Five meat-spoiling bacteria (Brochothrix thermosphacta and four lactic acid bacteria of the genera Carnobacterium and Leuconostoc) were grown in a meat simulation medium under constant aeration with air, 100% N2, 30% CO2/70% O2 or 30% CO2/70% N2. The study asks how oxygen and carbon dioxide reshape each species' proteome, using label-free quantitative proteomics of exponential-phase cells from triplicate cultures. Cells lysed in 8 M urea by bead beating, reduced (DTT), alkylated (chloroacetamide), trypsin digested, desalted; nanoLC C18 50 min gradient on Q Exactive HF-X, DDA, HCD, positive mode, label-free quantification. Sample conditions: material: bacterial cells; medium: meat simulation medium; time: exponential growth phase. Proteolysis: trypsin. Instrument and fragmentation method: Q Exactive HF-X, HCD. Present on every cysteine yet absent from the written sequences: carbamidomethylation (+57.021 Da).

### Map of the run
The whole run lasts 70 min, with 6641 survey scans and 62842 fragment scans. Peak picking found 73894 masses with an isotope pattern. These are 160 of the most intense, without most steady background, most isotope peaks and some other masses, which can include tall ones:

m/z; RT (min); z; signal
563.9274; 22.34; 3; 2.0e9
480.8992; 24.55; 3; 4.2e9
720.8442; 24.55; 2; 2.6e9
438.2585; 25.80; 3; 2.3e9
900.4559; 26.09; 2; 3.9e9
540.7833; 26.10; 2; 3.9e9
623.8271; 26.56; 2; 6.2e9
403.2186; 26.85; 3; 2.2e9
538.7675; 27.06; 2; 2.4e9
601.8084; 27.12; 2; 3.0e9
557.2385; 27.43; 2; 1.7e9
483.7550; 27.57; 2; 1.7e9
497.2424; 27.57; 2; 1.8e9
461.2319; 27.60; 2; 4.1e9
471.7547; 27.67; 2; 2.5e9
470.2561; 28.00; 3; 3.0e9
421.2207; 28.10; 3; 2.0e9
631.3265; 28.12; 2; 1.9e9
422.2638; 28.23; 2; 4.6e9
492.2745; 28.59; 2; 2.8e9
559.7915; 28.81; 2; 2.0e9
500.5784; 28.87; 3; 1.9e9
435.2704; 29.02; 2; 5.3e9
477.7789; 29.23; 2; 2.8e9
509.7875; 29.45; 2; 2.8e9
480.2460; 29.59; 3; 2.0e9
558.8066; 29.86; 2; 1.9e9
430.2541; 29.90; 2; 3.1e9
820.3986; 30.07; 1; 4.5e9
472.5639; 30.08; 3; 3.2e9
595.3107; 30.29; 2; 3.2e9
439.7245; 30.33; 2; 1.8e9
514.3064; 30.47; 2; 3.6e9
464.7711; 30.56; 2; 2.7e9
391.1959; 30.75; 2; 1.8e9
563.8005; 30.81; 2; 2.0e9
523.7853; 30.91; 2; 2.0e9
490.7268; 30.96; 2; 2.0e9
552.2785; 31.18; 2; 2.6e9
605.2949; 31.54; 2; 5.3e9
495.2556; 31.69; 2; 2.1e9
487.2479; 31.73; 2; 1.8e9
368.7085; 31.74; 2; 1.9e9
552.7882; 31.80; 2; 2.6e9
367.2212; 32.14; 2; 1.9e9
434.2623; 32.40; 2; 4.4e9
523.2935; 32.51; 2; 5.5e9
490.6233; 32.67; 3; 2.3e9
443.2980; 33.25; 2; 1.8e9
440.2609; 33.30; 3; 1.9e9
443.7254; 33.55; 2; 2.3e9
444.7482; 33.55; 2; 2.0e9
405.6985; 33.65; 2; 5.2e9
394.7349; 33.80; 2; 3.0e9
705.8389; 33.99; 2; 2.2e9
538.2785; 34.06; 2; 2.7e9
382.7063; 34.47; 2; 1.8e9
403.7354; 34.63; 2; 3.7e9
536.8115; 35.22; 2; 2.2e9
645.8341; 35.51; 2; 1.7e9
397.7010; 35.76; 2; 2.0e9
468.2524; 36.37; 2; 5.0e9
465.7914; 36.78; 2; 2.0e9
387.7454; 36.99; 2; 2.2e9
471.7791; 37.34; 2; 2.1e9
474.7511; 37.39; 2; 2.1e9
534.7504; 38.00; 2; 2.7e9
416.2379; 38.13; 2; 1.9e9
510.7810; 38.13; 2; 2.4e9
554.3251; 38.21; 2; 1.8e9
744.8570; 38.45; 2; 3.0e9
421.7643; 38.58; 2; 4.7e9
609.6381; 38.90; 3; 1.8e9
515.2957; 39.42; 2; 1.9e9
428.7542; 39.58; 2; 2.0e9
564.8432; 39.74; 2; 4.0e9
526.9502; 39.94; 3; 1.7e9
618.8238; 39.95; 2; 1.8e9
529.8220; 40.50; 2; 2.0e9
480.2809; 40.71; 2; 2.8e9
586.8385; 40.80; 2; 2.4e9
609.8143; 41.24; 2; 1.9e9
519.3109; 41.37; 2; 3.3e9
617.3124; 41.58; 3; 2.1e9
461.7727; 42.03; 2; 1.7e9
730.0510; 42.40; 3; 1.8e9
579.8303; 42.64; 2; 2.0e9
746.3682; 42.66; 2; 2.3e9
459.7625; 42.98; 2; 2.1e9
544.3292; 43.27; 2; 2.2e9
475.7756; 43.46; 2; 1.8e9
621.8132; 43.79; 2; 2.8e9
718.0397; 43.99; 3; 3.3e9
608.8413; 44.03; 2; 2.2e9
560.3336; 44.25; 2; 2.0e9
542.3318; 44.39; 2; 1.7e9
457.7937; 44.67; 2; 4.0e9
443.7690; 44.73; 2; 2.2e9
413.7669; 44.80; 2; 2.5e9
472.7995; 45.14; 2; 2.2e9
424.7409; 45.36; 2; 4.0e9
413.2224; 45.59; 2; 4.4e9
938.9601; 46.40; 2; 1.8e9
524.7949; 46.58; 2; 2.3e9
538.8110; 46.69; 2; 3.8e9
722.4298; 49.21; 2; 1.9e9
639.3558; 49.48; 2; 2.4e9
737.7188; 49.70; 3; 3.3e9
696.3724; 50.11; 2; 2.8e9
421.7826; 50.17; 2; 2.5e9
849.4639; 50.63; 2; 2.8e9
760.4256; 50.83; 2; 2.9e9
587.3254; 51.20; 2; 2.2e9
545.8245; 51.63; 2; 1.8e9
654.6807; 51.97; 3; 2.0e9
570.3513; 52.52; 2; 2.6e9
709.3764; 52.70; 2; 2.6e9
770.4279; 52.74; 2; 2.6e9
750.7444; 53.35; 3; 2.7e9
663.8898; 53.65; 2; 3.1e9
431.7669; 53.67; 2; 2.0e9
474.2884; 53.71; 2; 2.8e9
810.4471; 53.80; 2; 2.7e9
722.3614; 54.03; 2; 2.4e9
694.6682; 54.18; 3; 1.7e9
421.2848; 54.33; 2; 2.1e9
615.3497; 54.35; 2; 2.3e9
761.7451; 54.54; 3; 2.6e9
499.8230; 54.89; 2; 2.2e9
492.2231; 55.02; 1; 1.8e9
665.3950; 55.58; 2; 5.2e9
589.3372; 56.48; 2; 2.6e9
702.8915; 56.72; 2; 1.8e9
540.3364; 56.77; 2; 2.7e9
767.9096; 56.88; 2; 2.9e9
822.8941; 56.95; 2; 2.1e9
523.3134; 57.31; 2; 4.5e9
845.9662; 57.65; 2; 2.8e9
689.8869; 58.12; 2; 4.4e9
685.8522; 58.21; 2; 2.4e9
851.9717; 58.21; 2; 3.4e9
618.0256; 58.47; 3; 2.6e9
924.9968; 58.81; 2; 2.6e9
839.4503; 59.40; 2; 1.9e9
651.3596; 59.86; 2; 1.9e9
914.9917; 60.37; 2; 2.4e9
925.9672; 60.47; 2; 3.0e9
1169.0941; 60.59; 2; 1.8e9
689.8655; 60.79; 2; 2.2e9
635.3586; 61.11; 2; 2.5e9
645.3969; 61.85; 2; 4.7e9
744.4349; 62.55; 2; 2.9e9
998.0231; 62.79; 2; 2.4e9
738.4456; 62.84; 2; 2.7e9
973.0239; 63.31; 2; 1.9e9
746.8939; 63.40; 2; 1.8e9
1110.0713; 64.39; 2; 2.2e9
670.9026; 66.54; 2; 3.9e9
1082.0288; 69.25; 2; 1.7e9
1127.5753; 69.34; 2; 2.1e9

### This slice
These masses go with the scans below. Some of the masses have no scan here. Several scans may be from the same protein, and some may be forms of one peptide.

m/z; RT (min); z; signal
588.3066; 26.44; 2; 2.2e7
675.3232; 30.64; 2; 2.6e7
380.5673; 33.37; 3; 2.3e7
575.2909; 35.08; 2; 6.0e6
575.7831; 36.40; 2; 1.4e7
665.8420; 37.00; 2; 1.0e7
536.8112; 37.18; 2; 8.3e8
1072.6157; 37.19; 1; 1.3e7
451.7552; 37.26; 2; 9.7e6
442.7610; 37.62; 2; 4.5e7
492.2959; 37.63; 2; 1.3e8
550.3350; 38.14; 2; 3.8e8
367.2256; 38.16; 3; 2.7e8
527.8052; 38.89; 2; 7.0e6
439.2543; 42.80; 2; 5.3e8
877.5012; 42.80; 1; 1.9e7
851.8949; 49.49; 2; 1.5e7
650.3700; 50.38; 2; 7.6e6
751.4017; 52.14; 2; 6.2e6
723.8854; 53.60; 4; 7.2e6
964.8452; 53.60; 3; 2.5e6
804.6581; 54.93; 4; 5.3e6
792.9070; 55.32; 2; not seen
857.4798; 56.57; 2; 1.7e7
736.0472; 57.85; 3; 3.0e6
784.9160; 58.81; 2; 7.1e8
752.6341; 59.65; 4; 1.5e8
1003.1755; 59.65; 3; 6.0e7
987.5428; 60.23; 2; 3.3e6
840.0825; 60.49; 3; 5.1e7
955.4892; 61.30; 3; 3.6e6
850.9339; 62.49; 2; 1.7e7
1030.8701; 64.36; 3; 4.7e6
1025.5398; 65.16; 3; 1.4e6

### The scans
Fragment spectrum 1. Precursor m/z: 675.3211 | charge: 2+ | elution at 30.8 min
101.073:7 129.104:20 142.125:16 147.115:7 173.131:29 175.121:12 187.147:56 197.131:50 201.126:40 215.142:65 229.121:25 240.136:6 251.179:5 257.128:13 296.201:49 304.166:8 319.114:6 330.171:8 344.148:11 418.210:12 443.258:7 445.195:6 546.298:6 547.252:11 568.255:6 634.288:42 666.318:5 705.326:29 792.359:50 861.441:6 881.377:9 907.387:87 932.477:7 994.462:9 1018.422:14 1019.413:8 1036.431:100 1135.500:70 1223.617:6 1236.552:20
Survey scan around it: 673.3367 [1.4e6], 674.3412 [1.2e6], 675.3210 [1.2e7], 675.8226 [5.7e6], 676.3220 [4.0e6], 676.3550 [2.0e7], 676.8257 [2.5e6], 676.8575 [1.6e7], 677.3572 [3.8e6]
Peptide: ITVEDSASENER - near certain, 99%
Labelled peaks:
* 173.13 = internal-TV-CO
* 175.12 = y1
* 187.15 = a2
* 197.13 = b2-H2O
* 201.13 = internal-TV
* 215.14 = b2
* 229.12 = internal-VE
* 296.20 = b3-H2O
* 304.17 = y2
* 330.17 = internal-TVE
* 344.15 = internal-VED
* 418.21 = y3
* 443.26 = b4
* 445.20 = y8-H2O 2+
* 547.25 = y4
* 568.26 = y10 2+
* 634.29 = y5
* 666.32 = precursor-H2O 2+
* 705.33 = y6
* 792.36 = y7
* 907.39 = y8
* 1018.42 = y9-H2O
* 1019.41 = y9-NH3
* 1036.43 = y9
* 1135.50 = y10
* 1236.55 = y11

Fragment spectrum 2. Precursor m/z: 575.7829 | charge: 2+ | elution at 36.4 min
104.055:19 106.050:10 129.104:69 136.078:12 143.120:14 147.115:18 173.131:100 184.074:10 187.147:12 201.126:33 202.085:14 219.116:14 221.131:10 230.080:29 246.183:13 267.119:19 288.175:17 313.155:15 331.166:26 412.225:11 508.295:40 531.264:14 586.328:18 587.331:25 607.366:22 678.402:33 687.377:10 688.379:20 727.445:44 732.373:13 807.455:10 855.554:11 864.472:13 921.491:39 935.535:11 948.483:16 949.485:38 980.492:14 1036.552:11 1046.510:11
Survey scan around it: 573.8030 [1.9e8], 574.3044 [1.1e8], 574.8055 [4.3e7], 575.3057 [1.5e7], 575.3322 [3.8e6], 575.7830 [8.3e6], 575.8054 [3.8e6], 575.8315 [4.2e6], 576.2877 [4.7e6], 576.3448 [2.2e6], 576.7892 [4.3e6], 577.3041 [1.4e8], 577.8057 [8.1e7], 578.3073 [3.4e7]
Peptide: DNGGEAVGLYR - very likely, 90%
Labelled peaks:
* 136.08 = imm. Y
* 202.09 = a2
* 230.08 = b2
* 508.30 = y4
* 607.37 = y5
* 678.40 = y6
* 807.46 = y7
* 864.47 = y8
* 921.49 = y9

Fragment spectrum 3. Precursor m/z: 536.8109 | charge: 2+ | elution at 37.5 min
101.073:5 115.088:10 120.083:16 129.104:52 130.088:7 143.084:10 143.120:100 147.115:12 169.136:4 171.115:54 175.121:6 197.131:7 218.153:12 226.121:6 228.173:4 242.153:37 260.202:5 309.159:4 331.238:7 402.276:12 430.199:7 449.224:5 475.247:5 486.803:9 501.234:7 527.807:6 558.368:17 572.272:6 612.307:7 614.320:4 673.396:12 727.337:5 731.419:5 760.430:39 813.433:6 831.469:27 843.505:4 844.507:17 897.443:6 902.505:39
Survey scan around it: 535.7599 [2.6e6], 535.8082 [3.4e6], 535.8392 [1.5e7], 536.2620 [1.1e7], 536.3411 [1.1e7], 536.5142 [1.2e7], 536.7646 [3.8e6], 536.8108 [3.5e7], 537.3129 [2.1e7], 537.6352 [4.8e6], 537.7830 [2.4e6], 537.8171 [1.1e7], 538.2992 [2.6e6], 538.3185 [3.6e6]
Peptide: GIAASDGVAIAK - near certain, 99%
Labelled peaks:
* 115.09 = internal-AA-CO
* 129.10 = y1-H2O
* 130.09 = y1-NH3
* 143.08 = internal-AA
* 143.12 = a2
* 147.12 = y1
* 171.12 = b2
* 218.15 = y2
* 242.15 = b3
* 331.24 = y3
* 402.28 = y4
* 527.81 = precursor-H2O 2+
* 558.37 = y6
* 572.27 = b7
* 673.40 = y7
* 760.43 = y8
* 831.47 = y9
* 902.51 = y10

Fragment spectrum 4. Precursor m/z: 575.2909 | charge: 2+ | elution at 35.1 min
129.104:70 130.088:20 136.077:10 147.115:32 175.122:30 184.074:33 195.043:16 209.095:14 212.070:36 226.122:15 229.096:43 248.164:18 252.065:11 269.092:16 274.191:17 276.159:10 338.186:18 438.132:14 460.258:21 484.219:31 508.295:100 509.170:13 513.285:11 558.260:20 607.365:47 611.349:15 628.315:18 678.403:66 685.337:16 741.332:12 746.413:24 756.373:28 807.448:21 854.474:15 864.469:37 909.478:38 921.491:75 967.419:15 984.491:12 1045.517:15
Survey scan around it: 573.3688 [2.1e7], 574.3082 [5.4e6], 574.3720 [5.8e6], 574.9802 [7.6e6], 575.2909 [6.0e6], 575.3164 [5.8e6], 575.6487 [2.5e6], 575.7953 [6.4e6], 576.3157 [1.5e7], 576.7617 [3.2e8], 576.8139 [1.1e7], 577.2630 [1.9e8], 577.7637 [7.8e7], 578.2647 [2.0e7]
Peptide: NNGGEAVGLYR - very likely, 90%
Labelled peaks:
* 136.08 = imm. Y
* 175.12 = y1
* 212.07 = b2-NH3
* 229.10 = b2
* 269.09 = b3-NH3
* 338.19 = y2
* 508.30 = y4
* 607.37 = y5
* 678.40 = y6
* 807.45 = y7
* 864.47 = y8
* 921.49 = y9

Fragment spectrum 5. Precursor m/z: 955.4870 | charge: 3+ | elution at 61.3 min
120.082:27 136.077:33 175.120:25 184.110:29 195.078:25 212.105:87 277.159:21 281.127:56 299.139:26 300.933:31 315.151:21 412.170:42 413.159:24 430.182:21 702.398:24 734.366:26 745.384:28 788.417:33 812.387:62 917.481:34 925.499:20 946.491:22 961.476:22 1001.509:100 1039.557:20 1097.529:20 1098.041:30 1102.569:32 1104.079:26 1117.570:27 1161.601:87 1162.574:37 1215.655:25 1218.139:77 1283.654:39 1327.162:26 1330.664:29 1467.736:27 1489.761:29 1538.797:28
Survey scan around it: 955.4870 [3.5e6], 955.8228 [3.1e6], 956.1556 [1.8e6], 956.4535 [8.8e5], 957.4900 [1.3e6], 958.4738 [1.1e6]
Peptide: NPSMIDEEVIVVAHDLTPSDTAQLNR - near certain, 99%
Labelled peaks:
* 175.12 = y1
* 184.11 = a2
* 195.08 = b2-NH3
* 212.11 = b2
* 281.13 = b3-H2O
* 299.14 = b3
* 412.17 = b4-H2O
* 413.16 = b4-NH3
* 430.18 = b4
* 702.40 = y6
* 734.37 = y13 2+
* 925.50 = y17 2+
* 1001.51 = y9
* 1039.56 = y19 2+
* 1102.57 = y10
* 1104.08 = y20 2+
* 1161.60 = y21 2+
* 1215.66 = y11
* 1218.14 = y22 2+
* 1283.65 = y23 2+
* 1327.16 = y24 2+
* 1330.66 = y12
* 1467.74 = y13

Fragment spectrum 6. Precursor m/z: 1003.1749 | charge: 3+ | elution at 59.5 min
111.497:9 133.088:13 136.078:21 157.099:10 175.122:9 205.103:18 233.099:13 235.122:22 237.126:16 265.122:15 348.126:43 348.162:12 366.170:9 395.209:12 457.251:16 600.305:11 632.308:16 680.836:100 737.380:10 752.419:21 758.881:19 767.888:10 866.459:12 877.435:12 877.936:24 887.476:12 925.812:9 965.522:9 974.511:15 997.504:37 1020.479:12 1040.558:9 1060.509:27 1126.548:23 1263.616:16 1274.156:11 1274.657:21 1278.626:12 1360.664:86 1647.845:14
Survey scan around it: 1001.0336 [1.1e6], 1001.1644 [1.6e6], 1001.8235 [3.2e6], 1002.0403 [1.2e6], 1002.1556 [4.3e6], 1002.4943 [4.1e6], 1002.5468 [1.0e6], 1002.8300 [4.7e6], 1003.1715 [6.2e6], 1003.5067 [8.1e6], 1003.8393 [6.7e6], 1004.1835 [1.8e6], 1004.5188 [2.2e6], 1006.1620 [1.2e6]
Peptide: TMDIGGDKELPYLTLPHEMNPFLGYR - near certain, 99%
Labelled peaks:
* 136.08 = imm. Y
* 175.12 = y1
* 205.10 = a2
* 233.10 = b2
* 235.12 = internal-PH
* 348.13 = b3
* 395.21 = y3
* 632.31 = y10 2+
* 680.84 = y11 2+
* 737.38 = y12 2+
* 752.42 = y6
* 758.88 = b14-H2O 2+
* 767.89 = b14 2+
* 866.46 = y7
* 925.81 = y24 3+
* 974.51 = y16 2+
* 997.50 = y8
* 1060.51 = b10
* 1126.55 = y9
* 1263.62 = y10
* 1274.16 = y22 2+
* 1274.66 = y22 2+ 13C
* 1360.66 = y11
* 1647.85 = b15

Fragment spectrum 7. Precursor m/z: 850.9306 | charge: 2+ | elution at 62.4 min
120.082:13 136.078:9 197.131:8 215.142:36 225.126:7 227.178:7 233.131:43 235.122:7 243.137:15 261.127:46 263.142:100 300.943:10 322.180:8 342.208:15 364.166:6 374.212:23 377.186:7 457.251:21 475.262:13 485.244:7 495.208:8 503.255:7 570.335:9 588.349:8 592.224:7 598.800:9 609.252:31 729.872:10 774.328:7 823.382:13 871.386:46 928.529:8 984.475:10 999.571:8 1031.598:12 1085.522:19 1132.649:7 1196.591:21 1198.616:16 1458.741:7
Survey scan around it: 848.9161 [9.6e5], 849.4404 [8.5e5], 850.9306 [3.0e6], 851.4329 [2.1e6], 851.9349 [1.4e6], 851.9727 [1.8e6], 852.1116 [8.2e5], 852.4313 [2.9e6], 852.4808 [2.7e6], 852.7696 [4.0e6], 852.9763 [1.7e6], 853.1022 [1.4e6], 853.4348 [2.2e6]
Peptide: ELPYLTLPHEMNPF - near certain, 99%
Labelled peaks:
* 120.08 = imm. F
* 136.08 = imm. Y
* 215.14 = a2
* 225.13 = b2-H2O
* 233.13 = internal-PY-CO
* 235.12 = internal-PH
* 243.14 = b2
* 261.13 = internal-PY
* 263.14 = y2
* 322.18 = b3-H2O
* 364.17 = internal-PHE
* 374.21 = internal-LPY
* 377.19 = y3
* 475.26 = a4
* 485.24 = b4-H2O
* 495.21 = internal-PHEM
* 503.26 = b4
* 588.35 = internal-PYLTL
* 609.25 = internal-PHEMN
* 729.87 = y12 2+
* 774.33 = y6
* 871.39 = y7
* 984.48 = y8
* 1085.52 = y9
* 1198.62 = y10
* 1458.74 = y12

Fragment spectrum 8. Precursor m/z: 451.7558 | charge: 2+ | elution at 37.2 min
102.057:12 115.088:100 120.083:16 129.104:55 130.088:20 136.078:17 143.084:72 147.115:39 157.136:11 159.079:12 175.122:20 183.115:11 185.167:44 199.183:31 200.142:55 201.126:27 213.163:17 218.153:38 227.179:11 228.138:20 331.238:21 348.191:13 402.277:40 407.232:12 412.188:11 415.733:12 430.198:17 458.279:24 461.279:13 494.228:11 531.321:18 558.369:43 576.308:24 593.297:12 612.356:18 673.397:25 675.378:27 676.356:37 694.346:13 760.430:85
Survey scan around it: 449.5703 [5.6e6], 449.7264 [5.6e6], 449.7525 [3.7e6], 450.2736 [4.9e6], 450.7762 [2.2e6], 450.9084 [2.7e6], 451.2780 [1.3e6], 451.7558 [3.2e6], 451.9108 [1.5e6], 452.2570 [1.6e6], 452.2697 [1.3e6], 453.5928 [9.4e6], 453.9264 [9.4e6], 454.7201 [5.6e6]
Relative to scan 3, the neutral mass is about 170.11 Da lighter. Recurring here: that scan's y1, y2, y3, y4, y6, y7 and y8.
Peptide: AASDGVAIAK - near certain, 99%
Labelled peaks:
* 115.09 = a2
* 129.10 = y1-H2O
* 130.09 = y1-NH3
* 143.08 = b2
* 147.12 = y1
* 159.08 = internal-AS
* 200.14 = y2-H2O
* 201.13 = y2-NH3
* 218.15 = y2
* 228.14 = internal-GVA
* 331.24 = y3
* 402.28 = y4
* 407.23 = y9-H2O 2+
* 558.37 = y6
* 673.40 = y7
* 760.43 = y8

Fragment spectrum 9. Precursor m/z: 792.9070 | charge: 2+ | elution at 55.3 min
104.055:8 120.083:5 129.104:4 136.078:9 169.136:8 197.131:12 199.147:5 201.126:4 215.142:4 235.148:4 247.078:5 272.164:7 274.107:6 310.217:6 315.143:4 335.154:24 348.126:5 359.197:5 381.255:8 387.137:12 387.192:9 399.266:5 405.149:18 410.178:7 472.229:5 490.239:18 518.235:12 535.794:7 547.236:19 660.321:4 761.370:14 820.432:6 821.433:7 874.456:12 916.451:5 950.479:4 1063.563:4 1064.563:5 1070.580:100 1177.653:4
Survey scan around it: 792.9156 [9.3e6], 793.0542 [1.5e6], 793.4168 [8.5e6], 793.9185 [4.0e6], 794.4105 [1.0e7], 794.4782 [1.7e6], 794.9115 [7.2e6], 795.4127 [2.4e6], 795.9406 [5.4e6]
Peptide: VYM[Oxidation]LIEPDLSFNK - toss-up, 60%
Labelled peaks:
* 104.06 = imm. M
* 120.08 = imm. F
* 136.08 = imm. Y
* 235.15 = a2
* 410.18 = b3
* 820.43 = y7

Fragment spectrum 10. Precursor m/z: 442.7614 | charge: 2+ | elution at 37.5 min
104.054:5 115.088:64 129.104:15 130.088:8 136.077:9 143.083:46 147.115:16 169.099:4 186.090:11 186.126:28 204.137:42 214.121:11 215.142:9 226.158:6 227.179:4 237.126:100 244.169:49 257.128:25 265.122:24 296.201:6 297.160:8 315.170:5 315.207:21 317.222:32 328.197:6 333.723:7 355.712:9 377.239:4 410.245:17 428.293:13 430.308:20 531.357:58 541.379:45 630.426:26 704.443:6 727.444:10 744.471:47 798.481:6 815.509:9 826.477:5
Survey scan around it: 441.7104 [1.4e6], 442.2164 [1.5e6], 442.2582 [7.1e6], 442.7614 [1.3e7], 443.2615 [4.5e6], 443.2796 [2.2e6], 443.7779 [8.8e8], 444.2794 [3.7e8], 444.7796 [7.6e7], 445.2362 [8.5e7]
Peptide: MSHLLGVK - toss-up, 55%
Labelled peaks:
* 104.05 = imm. M
* 130.09 = y1-NH3
* 147.12 = y1
* 333.72 = y6 2+
* 377.24 = y7 2+

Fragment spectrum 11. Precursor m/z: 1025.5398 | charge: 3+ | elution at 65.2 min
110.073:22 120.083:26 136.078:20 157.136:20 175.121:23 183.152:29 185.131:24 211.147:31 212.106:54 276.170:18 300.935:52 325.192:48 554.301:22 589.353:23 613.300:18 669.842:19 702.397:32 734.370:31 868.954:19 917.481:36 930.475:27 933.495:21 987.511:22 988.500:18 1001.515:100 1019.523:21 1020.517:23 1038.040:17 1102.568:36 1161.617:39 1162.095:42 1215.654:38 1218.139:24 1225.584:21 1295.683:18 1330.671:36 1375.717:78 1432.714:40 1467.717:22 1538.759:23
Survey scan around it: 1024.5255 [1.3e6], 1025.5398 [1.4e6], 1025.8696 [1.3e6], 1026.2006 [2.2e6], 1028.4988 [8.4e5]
Relative to scan 5, the neutral mass is about 210.16 Da heavier. The peaks in common include scan 5's y9, y10, y11, y12, y13, y13 2+, y21 2+ and y22 2+.
Peptide: LPNPSMIDEEVIVVAHDLTPSDTAQLNR - very likely, 90%
Labelled peaks:
* 110.07 = imm. H
* 175.12 = y1
* 183.15 = a2
* 211.15 = b2
* 212.11 = internal-PN
* 325.19 = b3
* 702.40 = y6
* 734.37 = y13 2+
* 868.95 = y16 2+
* 930.48 = b17 2+
* 1001.52 = y9
* 1019.52 = precursor-H2O 3+
* 1102.57 = y10
* 1161.62 = y21 2+
* 1215.65 = y11
* 1218.14 = y22 2+
* 1225.58 = b11
* 1330.67 = y12
* 1375.72 = y25 2+
* 1432.71 = y26 2+
* 1467.72 = y13
* 1538.76 = y14

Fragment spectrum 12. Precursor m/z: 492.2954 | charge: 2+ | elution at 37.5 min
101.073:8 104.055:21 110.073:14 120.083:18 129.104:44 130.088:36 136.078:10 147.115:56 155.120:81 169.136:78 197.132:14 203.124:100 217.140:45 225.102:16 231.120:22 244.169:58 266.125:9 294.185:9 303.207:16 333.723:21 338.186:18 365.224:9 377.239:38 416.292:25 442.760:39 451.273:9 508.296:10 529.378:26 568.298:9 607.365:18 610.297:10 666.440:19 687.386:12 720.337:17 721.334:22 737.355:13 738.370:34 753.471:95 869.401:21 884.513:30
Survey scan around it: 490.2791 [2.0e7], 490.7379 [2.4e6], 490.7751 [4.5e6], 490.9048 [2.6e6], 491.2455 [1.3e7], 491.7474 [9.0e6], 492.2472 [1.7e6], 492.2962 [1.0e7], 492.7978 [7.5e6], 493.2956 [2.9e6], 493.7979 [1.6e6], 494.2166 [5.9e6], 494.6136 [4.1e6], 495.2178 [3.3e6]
Peptide: VMSHLLGVK - near certain, 99%
Labelled peaks:
* 104.06 = imm. M
* 110.07 = imm. H
* 129.10 = y1-H2O
* 130.09 = y1-NH3
* 147.12 = y1
* 203.12 = a2
* 225.10 = internal-SH
* 231.12 = b2
* 303.21 = y3
* 333.72 = y6 2+
* 338.19 = internal-SHL
* 377.24 = y7 2+
* 416.29 = y4
* 442.76 = y8 2+
* 451.27 = internal-SHLL
* 529.38 = y5
* 568.30 = b5
* 666.44 = y6
* 753.47 = y7
* 884.51 = y8

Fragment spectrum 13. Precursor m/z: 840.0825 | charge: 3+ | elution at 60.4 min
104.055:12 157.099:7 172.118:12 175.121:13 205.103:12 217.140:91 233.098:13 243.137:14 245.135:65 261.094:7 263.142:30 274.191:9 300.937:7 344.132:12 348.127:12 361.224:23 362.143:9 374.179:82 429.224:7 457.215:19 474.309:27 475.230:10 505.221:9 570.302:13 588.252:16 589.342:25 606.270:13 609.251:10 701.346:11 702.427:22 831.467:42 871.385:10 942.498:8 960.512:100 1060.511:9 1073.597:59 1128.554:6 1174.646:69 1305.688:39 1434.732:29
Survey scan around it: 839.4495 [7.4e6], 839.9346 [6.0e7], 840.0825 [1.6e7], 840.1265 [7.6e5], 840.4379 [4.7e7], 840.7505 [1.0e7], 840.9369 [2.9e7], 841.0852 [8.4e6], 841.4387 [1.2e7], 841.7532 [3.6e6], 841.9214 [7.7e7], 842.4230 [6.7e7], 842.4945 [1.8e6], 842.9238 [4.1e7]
Compared with scan 6, the neutral mass is about 489.28 Da lighter. Recurring here: that scan's b2, b3 and b10. Shifted by that mass: that scan's y6 to 263.14 (y2 here), y11 to 871.39 (y7 here).
Peptide: TMDIGGDKELPYLTLPHEMNPF - toss-up, 60%
Labelled peaks:
* 104.06 = imm. M
* 205.10 = a2
* 233.10 = b2
* 263.14 = y2
* 348.13 = b3
* 871.39 = y7
* 1060.51 = b10
* 1128.55 = b20 2+

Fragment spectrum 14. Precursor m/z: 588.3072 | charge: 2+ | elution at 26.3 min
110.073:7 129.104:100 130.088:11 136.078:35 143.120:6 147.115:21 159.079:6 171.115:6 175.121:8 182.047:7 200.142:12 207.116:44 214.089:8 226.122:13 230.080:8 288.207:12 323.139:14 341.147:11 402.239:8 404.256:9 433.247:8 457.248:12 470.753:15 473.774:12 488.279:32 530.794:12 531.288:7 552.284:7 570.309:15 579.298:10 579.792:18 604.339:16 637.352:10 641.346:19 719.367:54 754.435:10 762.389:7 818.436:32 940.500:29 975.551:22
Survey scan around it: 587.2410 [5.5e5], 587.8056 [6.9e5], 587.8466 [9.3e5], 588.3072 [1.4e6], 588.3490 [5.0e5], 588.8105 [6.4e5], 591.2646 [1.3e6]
Peptide: DNKVN[Deamidated]AESGLK - near certain, 99%
Labelled peaks:
* 129.10 = y1-H2O
* 130.09 = y1-NH3
* 147.12 = y1
* 230.08 = b2
* 341.15 = b3-NH3
* 404.26 = y4
* 457.25 = b4
* 473.77 = y9 2+
* 530.79 = y10 2+
* 579.30 = precursor-H2O 2+
* 579.79 = precursor-NH3 2+
* 604.34 = y6
* 719.37 = y7
* 818.44 = y8

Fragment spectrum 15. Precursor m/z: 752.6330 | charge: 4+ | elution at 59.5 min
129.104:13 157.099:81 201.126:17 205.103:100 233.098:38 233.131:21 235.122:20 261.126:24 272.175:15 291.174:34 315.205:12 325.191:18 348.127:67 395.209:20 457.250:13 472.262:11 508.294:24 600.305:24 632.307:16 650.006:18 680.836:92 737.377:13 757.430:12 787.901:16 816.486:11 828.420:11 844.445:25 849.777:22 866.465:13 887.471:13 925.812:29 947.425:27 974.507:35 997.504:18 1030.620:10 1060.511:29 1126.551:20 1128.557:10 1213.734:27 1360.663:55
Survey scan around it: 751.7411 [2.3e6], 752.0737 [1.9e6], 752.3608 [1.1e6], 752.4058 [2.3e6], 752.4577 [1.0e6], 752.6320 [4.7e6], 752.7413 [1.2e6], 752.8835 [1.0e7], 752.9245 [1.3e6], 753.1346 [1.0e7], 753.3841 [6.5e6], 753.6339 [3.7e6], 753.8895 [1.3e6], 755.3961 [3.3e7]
The same neutral mass as scan 6, in a different charge state and at about the same time. Shared peaks include that scan's y8, y9, y10 2+, y11, y11 2+, y12 2+, y16 2+ and y24 3+.
Peptide: TMDIGGDKELPYLTLPHEMNPFLGYR - near certain, 99%
Labelled peaks:
* 205.10 = a2
* 233.10 = b2
* 233.13 = internal-PY-CO
* 235.12 = internal-PH
* 261.13 = internal-PY
* 348.13 = b3
* 395.21 = y3
* 472.26 = internal-NPFL
* 508.29 = y4
* 632.31 = y10 2+
* 650.01 = y16 3+
* 680.84 = y11 2+
* 737.38 = y12 2+
* 787.90 = y13 2+
* 844.45 = y14 2+
* 849.78 = y22 3+
* 866.47 = y7
* 887.47 = y23 3+
* 925.81 = y24 3+
* 947.43 = b9
* 974.51 = y16 2+
* 997.50 = y8
* 1060.51 = b10
* 1126.55 = y9
* 1128.56 = b20 2+
* 1360.66 = y11

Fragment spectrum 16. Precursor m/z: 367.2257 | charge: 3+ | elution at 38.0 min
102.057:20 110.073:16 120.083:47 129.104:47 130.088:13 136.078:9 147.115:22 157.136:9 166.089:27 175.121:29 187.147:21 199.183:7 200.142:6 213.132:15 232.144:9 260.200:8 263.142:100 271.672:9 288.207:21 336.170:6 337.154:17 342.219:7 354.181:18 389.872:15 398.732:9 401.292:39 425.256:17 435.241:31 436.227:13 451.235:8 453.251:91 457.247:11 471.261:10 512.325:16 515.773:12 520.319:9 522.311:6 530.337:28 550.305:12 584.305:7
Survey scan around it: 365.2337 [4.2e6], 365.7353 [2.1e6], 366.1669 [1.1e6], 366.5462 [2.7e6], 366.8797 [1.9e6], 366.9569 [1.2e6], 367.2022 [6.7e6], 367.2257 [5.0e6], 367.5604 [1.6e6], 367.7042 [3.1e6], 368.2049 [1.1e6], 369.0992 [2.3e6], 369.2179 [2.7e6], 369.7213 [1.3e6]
Peptide: AKQELELIR - near certain, 99%
Labelled peaks:
* 102.06 = imm. E
* 175.12 = y1
* 200.14 = b2
* 288.21 = y2
* 401.29 = y3
* 457.25 = b4
* 512.33 = y4-H2O
* 530.34 = y4

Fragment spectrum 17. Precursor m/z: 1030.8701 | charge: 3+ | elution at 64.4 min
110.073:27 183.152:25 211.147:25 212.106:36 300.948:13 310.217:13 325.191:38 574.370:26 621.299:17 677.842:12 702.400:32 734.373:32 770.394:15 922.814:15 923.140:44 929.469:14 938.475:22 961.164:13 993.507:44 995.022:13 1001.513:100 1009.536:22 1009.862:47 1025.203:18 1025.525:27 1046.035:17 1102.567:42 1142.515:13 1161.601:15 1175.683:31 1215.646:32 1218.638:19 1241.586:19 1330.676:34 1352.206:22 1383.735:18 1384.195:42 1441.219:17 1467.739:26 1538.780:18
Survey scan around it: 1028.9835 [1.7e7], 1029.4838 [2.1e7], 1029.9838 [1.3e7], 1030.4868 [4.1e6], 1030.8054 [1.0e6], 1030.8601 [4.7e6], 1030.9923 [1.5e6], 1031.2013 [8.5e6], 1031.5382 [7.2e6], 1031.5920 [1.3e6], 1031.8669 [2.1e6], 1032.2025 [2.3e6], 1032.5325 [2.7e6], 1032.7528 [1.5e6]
Against scan 11, the neutral mass is about 15.99 Da heavier. The peaks in common include that scan's y9, y10, y11, y12, y13, y13 2+, y14 and y21 2+. Shifted by that mass, divided by the ion's charge: that scan's b11 to 1241.59, b17 2+ to 938.48.
Peptide: LPNPSM[Oxidation]IDEEVIVVAHDLTPSDTAQLNR - very likely, 90%
Labelled peaks:
* 110.07 = imm. H
* 183.15 = a2
* 211.15 = b2
* 212.11 = internal-PN
* 325.19 = b3
* 702.40 = y6
* 734.37 = y13 2+
* 929.47 = b17-H2O 2+
* 938.48 = b17 2+
* 995.02 = b18 2+
* 1001.51 = y9
* 1009.54 = precursor-CH4SO 3+
* 1009.86 = precursor-CH4SO 3+ 13C
* 1102.57 = y10
* 1142.52 = b10
* 1161.60 = y21 2+
* 1215.65 = y11
* 1241.59 = b11
* 1330.68 = y12
* 1467.74 = y13
* 1538.78 = y14

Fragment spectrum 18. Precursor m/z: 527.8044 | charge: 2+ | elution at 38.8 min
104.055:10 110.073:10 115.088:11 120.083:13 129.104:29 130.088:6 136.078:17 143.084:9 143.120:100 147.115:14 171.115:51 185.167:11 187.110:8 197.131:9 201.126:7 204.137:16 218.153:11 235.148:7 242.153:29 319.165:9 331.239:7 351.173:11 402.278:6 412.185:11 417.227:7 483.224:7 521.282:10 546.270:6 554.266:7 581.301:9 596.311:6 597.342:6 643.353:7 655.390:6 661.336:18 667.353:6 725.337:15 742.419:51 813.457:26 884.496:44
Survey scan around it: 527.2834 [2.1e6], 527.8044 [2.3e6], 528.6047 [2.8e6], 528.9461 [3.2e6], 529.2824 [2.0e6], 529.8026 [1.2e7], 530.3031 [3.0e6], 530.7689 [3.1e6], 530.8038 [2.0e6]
Relative to scan 3, the neutral mass is about 18.01 Da lighter. Shared peaks include that scan's b2, b3, y1, y2, y3 and y4. Shifted by that mass: that scan's b7 to 554.27, y7 to 655.39, y8 to 742.42, y9 to 813.46, y10 to 884.50.
Peptide: GIAASD[Dehydrated]GVAIAK - likely, 80%
Labelled peaks:
* 115.09 = internal-AA-CO
* 129.10 = y1-H2O
* 130.09 = y1-NH3
* 143.08 = internal-AA
* 143.12 = a2
* 147.12 = y1
* 171.12 = b2
* 201.13 = y2-NH3
* 218.15 = y2
* 242.15 = b3
* 331.24 = y3
* 402.28 = y4
* 554.27 = b7
* 655.39 = y7
* 742.42 = y8
* 813.46 = y9
* 884.50 = y10

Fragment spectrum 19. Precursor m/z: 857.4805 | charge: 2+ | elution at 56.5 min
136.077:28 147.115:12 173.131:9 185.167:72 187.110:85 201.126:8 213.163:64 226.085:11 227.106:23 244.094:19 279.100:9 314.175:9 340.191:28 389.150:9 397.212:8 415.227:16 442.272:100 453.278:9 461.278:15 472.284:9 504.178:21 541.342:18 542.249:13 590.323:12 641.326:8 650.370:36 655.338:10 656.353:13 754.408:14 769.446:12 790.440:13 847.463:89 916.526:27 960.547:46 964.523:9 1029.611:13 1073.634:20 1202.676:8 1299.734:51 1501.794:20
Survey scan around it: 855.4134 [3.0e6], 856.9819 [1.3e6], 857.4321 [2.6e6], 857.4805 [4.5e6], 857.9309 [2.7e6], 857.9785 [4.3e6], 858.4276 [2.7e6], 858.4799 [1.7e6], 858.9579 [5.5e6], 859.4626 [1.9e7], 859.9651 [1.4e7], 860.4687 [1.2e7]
Peptide: VLSDPELIGSIESNIK - near certain, 99%
Labelled peaks:
* 147.12 = y1
* 173.13 = internal-LS-CO
* 185.17 = a2
* 201.13 = internal-LS
* 213.16 = b2
* 227.11 = internal-PE
* 340.19 = internal-PEL
* 397.21 = b4-H2O
* 415.23 = b4
* 453.28 = internal-PELI
* 461.28 = y4
* 590.32 = y5
* 641.33 = b6
* 650.37 = y12 2+
* 754.41 = b7
* 790.44 = y7
* 847.46 = y8
* 960.55 = y9
* 1073.63 = y10
* 1202.68 = y11
* 1299.73 = y12
* 1501.79 = y14

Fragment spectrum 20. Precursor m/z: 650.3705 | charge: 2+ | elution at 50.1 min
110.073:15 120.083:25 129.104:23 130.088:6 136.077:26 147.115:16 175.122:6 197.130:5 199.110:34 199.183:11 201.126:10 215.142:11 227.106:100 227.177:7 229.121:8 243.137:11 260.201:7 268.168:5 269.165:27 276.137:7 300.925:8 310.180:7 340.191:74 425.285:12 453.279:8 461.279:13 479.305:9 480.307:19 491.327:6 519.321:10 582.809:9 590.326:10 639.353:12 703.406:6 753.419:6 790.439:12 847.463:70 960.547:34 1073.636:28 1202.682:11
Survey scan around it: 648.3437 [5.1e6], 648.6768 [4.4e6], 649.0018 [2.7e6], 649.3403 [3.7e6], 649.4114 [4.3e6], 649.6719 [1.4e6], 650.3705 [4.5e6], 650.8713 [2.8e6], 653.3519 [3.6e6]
Relative to scan 19, this peptide measures about 414.22 Da lighter. Shared peaks include that scan's y1, y4, y5, y7, y8, y9, y10 and y11. Moved by the same mass: scan 19's b6 to 227.11 (b2 here), b7 to 340.19 (b3 here).
Peptide: PELIGSIESNIK - near certain, 99%
Labelled peaks:
* 129.10 = y1-H2O
* 130.09 = y1-NH3
* 147.12 = y1
* 199.11 = a2
* 199.18 = internal-LI-CO
* 201.13 = internal-SI
* 215.14 = internal-EL-CO
* 227.11 = b2
* 227.18 = internal-LI
* 243.14 = internal-EL
* 260.20 = y2
* 340.19 = b3
* 453.28 = b4
* 461.28 = y4
* 590.33 = y5
* 703.41 = y6
* 790.44 = y7
* 847.46 = y8
* 960.55 = y9
* 1073.64 = y10
* 1202.68 = y11

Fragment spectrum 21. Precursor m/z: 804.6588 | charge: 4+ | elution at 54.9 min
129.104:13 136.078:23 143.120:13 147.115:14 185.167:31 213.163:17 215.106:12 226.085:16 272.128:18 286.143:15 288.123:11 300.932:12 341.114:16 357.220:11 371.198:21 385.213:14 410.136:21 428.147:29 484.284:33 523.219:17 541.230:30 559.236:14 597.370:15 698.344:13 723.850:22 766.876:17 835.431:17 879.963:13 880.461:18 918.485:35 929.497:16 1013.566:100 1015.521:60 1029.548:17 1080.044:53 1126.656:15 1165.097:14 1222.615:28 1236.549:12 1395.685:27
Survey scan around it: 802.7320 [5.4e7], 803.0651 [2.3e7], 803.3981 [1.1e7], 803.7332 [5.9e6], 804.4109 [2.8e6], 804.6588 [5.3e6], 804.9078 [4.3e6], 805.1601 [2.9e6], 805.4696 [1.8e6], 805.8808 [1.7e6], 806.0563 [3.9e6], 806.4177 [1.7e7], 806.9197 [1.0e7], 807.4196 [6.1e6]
Peptide: ENDSIIVDGLEGDVIIHPEASDVTKYEEK picked at isotope +1 - very likely, 90%
Labelled peaks:
* 129.10 = y1-H2O
* 136.08 = imm. Y
* 147.12 = y1
* 185.17 = internal-IV-CO
* 213.16 = internal-IV
* 215.11 = internal-VD
* 226.09 = b2-H2O
* 272.13 = internal-VDG
* 286.14 = internal-DGL
* 288.12 = internal-EAS
* 341.11 = b3-H2O
* 385.21 = internal-IVDG
* 428.15 = b4-H2O
* 541.23 = b5-H2O
* 698.34 = y12 2+
* 766.88 = y13 2+
* 879.96 = y15 2+
* 880.46 = y15 2+ 13C
* 929.50 = y16 2+
* 1015.52 = y18 2+
* 1080.04 = y19 2+
* 1165.10 = y21 2+
* 1222.62 = y22 2+
* 1395.69 = y12

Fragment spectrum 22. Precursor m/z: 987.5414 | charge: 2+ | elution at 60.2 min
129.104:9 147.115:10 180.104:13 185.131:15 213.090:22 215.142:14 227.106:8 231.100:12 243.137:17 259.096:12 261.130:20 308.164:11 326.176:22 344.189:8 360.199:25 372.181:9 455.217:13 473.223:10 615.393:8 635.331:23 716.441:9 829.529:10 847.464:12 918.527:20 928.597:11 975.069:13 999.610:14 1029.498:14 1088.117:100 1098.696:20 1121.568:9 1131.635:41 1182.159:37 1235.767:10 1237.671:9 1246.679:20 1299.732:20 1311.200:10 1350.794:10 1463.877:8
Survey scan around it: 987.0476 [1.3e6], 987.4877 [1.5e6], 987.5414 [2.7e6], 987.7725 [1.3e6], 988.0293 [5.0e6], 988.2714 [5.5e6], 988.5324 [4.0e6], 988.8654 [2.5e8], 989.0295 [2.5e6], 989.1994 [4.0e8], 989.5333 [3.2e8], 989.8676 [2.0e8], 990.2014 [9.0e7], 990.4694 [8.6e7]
Relative to scan 19, this peptide measures about 260.12 Da heavier. Shared peaks include scan 19's y1, y8 and y12.
Peptide: LM[Oxidation]VLSDPELIGSIESNIK - likely, 80%
Labelled peaks:
* 129.10 = y1-H2O
* 147.12 = y1
* 261.13 = b2
* 360.20 = b3
* 847.46 = y8
* 1299.73 = y12

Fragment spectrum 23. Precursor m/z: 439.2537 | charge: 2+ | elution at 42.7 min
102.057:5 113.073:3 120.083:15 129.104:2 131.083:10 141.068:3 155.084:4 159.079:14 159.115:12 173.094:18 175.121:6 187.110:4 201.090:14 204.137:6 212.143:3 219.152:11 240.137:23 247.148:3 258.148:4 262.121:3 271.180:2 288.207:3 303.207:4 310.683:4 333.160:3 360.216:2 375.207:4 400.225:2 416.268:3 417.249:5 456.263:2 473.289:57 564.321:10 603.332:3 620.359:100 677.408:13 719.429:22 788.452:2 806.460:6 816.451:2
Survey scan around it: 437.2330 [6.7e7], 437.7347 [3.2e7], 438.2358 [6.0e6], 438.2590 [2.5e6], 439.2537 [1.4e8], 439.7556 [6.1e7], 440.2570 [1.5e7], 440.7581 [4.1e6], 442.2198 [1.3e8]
Peptide: ASVFGQLR - near certain, 99%
Labelled peaks:
* 120.08 = imm. F
* 131.08 = a2
* 141.07 = b2-H2O
* 159.08 = b2
* 159.12 = internal-SV-CO
* 175.12 = y1
* 187.11 = internal-SV
* 219.15 = internal-VF-CO
* 240.14 = b3-H2O
* 247.15 = internal-VF
* 258.15 = b3
* 271.18 = y2-NH3
* 288.21 = y2
* 310.68 = y5 2+
* 333.16 = internal-FGQ
* 360.22 = y6 2+
* 416.27 = y3
* 456.26 = y4-NH3
* 473.29 = y4
* 603.33 = y5-NH3
* 620.36 = y5
* 719.43 = y6
* 788.45 = y7-H2O
* 806.46 = y7
Looks chimeric with: AELFNVGK, 2+, precursor 439.25. Ions: b2 201.09, y2 204.14, y3 303.21, y4 417.25, y5 564.32, y6 677.41

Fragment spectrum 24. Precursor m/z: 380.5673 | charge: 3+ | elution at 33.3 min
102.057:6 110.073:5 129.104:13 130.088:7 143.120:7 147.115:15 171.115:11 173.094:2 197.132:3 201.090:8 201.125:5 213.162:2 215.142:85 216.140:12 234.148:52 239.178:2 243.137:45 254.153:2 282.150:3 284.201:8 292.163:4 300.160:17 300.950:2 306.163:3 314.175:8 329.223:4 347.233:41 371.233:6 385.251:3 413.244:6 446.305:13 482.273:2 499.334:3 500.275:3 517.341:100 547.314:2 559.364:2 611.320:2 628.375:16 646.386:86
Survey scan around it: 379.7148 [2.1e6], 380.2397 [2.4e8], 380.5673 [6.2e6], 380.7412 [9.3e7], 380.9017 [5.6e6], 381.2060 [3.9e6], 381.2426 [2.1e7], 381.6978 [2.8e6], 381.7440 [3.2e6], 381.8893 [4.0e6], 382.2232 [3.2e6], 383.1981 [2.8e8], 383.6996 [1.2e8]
Peptide: RVMSHLLGVK - toss-up, 60%
Labelled peaks:
* 110.07 = imm. H
* 130.09 = y1-NH3
* 147.12 = y1
* 306.16 = b5 2+
* 611.32 = b5

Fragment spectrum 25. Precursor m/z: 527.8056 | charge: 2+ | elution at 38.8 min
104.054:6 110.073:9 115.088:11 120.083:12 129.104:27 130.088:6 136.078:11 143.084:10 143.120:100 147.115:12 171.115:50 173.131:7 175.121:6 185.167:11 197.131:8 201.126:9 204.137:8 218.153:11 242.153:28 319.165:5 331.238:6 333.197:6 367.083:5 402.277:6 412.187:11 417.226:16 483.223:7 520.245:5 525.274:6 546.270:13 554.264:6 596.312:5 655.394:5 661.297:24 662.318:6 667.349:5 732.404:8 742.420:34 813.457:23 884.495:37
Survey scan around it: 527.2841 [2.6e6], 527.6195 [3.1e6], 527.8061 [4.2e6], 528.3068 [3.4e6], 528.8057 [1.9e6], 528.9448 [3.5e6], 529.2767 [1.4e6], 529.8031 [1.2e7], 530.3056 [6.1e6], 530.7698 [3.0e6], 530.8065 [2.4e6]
Against scan 3, this peptide measures about 18.01 Da lighter. The peaks in common include scan 3's b2, b3, y1, y2, y3 and y4. Shifted by that mass: that scan's b7 to 554.26, y8 to 742.42, y9 to 813.46, y10 to 884.50.
Peptide: GIAASD[Dehydrated]GVAIAK - likely, 80%; GIAAS[Dehydrated]DGVAIAK - long shot, 5%
Localization is not certain.
Labelled peaks for the leading candidate:
* 115.09 = internal-AA-CO
* 129.10 = y1-H2O
* 130.09 = y1-NH3
* 143.08 = internal-AA
* 143.12 = a2
* 147.12 = y1
* 171.12 = b2
* 201.13 = y2-NH3
* 218.15 = y2
* 242.15 = b3
* 331.24 = y3
* 402.28 = y4
* 554.26 = b7
* 742.42 = y8
* 813.46 = y9
* 884.50 = y10

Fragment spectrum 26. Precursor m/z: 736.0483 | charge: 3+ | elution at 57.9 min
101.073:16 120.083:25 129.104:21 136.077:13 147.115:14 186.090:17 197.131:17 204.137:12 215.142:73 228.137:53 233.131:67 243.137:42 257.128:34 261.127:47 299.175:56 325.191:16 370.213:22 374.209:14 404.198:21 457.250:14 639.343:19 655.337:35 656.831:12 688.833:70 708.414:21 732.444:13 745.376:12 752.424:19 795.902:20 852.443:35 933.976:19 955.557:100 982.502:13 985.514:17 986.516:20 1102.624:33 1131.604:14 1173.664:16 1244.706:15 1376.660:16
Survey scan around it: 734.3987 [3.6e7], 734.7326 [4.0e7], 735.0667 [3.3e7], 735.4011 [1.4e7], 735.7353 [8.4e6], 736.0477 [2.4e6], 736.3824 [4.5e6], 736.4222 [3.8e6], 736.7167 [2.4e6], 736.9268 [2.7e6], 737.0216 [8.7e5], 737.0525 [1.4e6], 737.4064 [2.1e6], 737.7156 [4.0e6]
Compared with scan 7, this peptide measures about 505.28 Da heavier. Shared peaks include scan 7's b2. Shifted by that mass, divided by the ion's charge: that scan's y7 to 1376.66 (y11 here), y12 2+ to 982.50 (y16 2+ here).
Peptide: ELPYLTLPHEM[Oxidation]NPFLGYR - very likely, 90%
Labelled peaks:
* 120.08 = imm. F
* 136.08 = imm. Y
* 215.14 = a2
* 243.14 = b2
* 655.34 = y16 3+
* 656.83 = y11-CH4SO 2+
* 688.83 = y11 2+
* 745.38 = y12 2+
* 752.42 = y6
* 795.90 = y13 2+
* 852.44 = y14 2+
* 933.98 = y15 2+
* 982.50 = y16 2+
* 1376.66 = y11
Looks chimeric with: INAAFPDAEILIGK, 2+, precursor 736.42. Ions: y1 147.12, y2 204.14, b2 228.14, b3 299.18, b4 370.21, y9 955.56, y10 1102.62, y11 1173.66, y12 1244.71

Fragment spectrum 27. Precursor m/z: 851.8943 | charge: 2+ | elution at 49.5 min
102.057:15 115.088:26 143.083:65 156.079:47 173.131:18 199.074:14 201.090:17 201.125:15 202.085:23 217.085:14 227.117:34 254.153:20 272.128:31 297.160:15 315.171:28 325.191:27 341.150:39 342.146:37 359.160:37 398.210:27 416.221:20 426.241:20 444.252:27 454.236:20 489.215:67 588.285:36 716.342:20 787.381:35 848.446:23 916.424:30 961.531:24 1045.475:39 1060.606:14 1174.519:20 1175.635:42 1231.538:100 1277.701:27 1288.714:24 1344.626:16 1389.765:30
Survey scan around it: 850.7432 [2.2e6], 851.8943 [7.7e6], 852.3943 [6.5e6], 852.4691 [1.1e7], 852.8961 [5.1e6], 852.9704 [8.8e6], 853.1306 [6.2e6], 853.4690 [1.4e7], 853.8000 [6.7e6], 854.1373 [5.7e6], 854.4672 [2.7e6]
Peptide: AAESLGEEEAQVFDAH - near certain, 99%
Labelled peaks:
* 102.06 = imm. E
* 115.09 = a2
* 143.08 = b2
* 156.08 = y1
* 173.13 = internal-SL-CO
* 199.07 = internal-ES-H2O
* 201.09 = internal-AE
* 201.13 = internal-SL
* 217.09 = internal-ES
* 227.12 = y2
* 272.13 = b3
* 341.15 = b4-H2O
* 342.15 = y3
* 359.16 = b4
* 454.24 = b5-H2O
* 489.22 = y4
* 588.29 = y5
* 716.34 = y6
* 787.38 = y7
* 916.42 = y8
* 1045.48 = y9
* 1174.52 = y10
* 1231.54 = y11
* 1344.63 = y12

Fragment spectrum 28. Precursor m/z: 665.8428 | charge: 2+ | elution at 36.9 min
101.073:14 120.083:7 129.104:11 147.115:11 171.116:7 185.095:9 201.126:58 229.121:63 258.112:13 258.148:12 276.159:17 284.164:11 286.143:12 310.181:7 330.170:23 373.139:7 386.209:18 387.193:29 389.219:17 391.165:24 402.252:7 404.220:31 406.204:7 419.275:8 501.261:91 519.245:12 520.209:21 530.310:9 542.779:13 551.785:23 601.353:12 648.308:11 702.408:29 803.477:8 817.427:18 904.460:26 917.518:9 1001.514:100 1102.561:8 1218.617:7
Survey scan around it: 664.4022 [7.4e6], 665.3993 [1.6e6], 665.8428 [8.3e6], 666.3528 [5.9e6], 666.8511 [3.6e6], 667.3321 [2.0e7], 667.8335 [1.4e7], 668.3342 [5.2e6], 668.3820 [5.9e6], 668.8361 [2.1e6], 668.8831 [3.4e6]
Peptide: DLTPSDTAQLNR - near certain, 99%
Labelled peaks:
* 101.07 = imm. Q
* 185.10 = internal-PS
* 201.13 = a2
* 229.12 = b2
* 286.14 = internal-TPS
* 330.17 = b3
* 402.25 = y3
* 501.26 = y9 2+
* 530.31 = y4
* 542.78 = y10-H2O 2+
* 551.79 = y10 2+
* 601.35 = y5
* 817.43 = y7
* 904.46 = y8
* 1001.51 = y9
* 1102.56 = y10

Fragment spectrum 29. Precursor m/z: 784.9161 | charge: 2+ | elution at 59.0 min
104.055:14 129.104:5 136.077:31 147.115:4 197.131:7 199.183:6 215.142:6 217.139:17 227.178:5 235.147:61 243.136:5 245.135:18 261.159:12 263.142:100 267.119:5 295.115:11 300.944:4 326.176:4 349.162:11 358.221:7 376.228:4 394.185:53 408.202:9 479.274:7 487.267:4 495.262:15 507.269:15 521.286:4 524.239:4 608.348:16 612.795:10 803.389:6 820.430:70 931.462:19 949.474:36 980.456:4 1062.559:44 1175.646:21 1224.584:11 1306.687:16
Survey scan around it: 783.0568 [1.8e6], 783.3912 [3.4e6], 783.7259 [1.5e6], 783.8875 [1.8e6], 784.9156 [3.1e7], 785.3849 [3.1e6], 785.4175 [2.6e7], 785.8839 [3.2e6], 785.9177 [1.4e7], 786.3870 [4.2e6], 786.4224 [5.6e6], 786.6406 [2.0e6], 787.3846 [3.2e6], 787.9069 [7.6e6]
Peptide: VYMLIEPDLSFNK - near certain, 99%
Labelled peaks:
* 104.06 = imm. M
* 129.10 = y1-H2O
* 136.08 = imm. Y
* 147.12 = y1
* 199.18 = internal-LI-CO
* 215.14 = internal-IE-CO
* 227.18 = internal-LI
* 235.15 = a2
* 243.14 = internal-IE
* 245.14 = b2-H2O
* 261.16 = y2
* 263.14 = b2
* 267.12 = internal-YM-CO
* 295.12 = internal-YM
* 326.18 = internal-PDL
* 358.22 = internal-MLI
* 394.19 = b3
* 408.20 = internal-YML
* 479.27 = a4
* 487.27 = internal-MLIE
* 495.26 = y4
* 507.27 = b4
* 521.29 = internal-YMLI
* 608.35 = y5
* 820.43 = y7
* 931.46 = y8-H2O
* 949.47 = y8
* 1062.56 = y9
* 1175.65 = y10
* 1306.69 = y11

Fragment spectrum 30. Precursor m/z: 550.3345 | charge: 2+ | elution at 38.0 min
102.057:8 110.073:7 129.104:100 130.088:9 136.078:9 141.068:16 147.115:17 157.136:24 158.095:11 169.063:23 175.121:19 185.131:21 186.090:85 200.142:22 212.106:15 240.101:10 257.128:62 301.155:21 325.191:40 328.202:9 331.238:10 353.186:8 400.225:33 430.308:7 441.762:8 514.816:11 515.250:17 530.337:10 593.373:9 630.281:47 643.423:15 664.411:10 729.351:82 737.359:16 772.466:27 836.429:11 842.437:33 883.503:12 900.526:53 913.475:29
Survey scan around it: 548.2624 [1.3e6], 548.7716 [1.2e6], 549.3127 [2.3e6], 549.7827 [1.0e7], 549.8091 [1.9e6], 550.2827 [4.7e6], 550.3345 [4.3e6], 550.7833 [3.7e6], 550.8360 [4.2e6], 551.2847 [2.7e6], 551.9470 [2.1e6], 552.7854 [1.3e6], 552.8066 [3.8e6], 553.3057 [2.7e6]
The same neutral mass as scan 16, at another charge and at about the same time. Shared peaks include scan 16's b2, y1 and y4.
Peptide: AKQELELIR - near certain, 99%
Labelled peaks:
* 102.06 = imm. E
* 158.10 = y1-NH3
* 175.12 = y1
* 200.14 = b2
* 328.20 = b3
* 441.76 = y7-H2O 2+
* 514.82 = y8 2+
* 530.34 = y4
* 643.42 = y5
* 772.47 = y6
* 883.50 = y7-NH3
* 900.53 = y7

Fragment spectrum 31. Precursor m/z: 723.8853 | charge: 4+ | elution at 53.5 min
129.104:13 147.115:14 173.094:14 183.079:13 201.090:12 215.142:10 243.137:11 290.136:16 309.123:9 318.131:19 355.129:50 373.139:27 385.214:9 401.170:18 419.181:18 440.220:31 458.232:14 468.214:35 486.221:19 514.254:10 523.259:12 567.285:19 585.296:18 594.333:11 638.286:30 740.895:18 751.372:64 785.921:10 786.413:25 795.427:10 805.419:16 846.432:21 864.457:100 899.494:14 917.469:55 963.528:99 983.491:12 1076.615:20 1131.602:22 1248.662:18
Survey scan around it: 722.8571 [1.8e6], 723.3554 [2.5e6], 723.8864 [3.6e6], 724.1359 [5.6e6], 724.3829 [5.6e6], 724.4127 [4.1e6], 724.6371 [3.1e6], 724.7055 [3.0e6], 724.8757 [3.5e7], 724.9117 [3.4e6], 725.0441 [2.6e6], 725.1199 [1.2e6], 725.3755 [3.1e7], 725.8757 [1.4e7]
Peptide: VKENDSIIVDGLEGDVIIHPEASDVTK - very likely, 90%
Labelled peaks:
* 129.10 = y1-H2O
* 147.12 = y1
* 740.90 = y14 2+
* 786.41 = b7
* 805.42 = y15 2+
* 846.43 = y8
* 899.49 = b8
* 983.49 = y9
Looks chimeric with: EAGDIVILDDNFK, 2+, precursor 724.88. Ions: b2 201.09, b4 373.14, y4 523.26, b6 585.30, y5 638.29, y6 751.37, y7 864.46, y8 963.53, y9 1076.62, y11 1248.66

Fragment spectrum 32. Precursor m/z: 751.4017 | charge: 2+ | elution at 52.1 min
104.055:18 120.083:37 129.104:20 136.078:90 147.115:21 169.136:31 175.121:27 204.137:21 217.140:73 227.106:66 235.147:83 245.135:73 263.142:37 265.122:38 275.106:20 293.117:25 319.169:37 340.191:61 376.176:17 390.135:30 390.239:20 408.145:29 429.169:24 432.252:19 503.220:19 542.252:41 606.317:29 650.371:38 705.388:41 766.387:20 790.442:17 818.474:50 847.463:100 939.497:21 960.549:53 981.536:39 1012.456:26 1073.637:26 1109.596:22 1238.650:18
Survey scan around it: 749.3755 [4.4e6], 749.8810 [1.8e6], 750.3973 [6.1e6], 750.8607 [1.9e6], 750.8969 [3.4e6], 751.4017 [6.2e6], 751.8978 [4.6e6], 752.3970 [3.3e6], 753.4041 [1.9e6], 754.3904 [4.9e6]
Relative to scan 20, the neutral mass is about 202.06 Da heavier. Shared peaks include scan 20's y1, y7, y8, y9 and y10. Moved by the same mass: that scan's b2 to 429.17 (b4 here), b3 to 542.25 (b5 here).
Peptide: SDPELIGSIESNIK - very likely, 90%
Labelled peaks:
* 129.10 = y1-H2O
* 147.12 = y1
* 340.19 = internal-PEL
* 429.17 = b4
* 542.25 = b5
* 650.37 = y12 2+
* 790.44 = y7
* 847.46 = y8
* 960.55 = y9
* 1073.64 = y10

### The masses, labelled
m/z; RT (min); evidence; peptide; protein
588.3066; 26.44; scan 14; DNKVN[Deamidated]AESGLK; ptsP
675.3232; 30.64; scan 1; ITVEDSASENER; ptsP
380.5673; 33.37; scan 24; RVMSHLLGVK (uncertain); ptsP, if the peptide is right
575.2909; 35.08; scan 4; NNGGEAVGLYR; ptsP
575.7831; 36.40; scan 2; DNGGEAVGLYR; ptsP (or a close relative)
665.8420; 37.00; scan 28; DLTPSDTAQLNR; ptsP
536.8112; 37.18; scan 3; GIAASDGVAIAK; ptsP
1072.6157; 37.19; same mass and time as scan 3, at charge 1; GIAASDGVAIAK; ptsP
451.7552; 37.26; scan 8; AASDGVAIAK; ptsP
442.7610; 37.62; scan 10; MSHLLGVK (uncertain); ptsP, if the peptide is right
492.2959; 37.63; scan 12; VMSHLLGVK; ptsP
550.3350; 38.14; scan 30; AKQELELIR; ptsP
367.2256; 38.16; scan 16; AKQELELIR; ptsP
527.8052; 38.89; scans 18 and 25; GIAASD[Dehydrated]GVAIAK (site uncertain); ptsP
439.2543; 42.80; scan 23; ASVFGQLR; ptsP
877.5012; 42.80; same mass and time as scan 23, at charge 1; ASVFGQLR; ptsP
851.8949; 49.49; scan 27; AAESLGEEEAQVFDAH; ptsP
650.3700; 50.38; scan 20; PELIGSIESNIK; a variant or close relative of ptsP
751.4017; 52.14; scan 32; SDPELIGSIESNIK; a variant or close relative of ptsP
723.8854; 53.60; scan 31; VKENDSIIVDGLEGDVIIHPEASDVTK; ptsP
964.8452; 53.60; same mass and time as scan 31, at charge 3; VKENDSIIVDGLEGDVIIHPEASDVTK; ptsP
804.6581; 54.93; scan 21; ENDSIIVDGLEGDVIIHPEASDVTKYEEK picked at isotope +1; ptsP
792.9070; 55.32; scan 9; VYM[Oxidation]LIEPDLSFNK (uncertain); ptsP, if the peptide is right
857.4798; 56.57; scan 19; VLSDPELIGSIESNIK; a variant or close relative of ptsP
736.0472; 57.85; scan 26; ELPYLTLPHEM[Oxidation]NPFLGYR; ptsP
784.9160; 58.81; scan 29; VYMLIEPDLSFNK; ptsP
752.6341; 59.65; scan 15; TMDIGGDKELPYLTLPHEMNPFLGYR; ptsP
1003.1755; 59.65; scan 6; TMDIGGDKELPYLTLPHEMNPFLGYR; ptsP
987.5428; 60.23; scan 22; LM[Oxidation]VLSDPELIGSIESNIK (uncertain); a variant or close relative of ptsP, if the peptide is right
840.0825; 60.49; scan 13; TMDIGGDKELPYLTLPHEMNPF (uncertain); ptsP, if the peptide is right
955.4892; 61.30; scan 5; NPSMIDEEVIVVAHDLTPSDTAQLNR; ptsP
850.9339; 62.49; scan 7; ELPYLTLPHEMNPF; ptsP
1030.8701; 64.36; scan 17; LPNPSM[Oxidation]IDEEVIVVAHDLTPSDTAQLNR; ptsP
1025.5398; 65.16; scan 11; LPNPSMIDEEVIVVAHDLTPSDTAQLNR; ptsP

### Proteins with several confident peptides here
- Scans 1, 2, 3, 4, 5, 6, 7, 8, 11, 12, 14, 15, 16, 17, 19, 20, 21, 23, 25, 26, 27, 28, 29, 30, 31 and 32: 22 peptides of Phosphoenolpyruvate-protein phosphotransferase (ptsP, A0AAW9K5H8) or of its close relatives. Scans 9, 10, 13, 18, 22 and 24 may belong here too.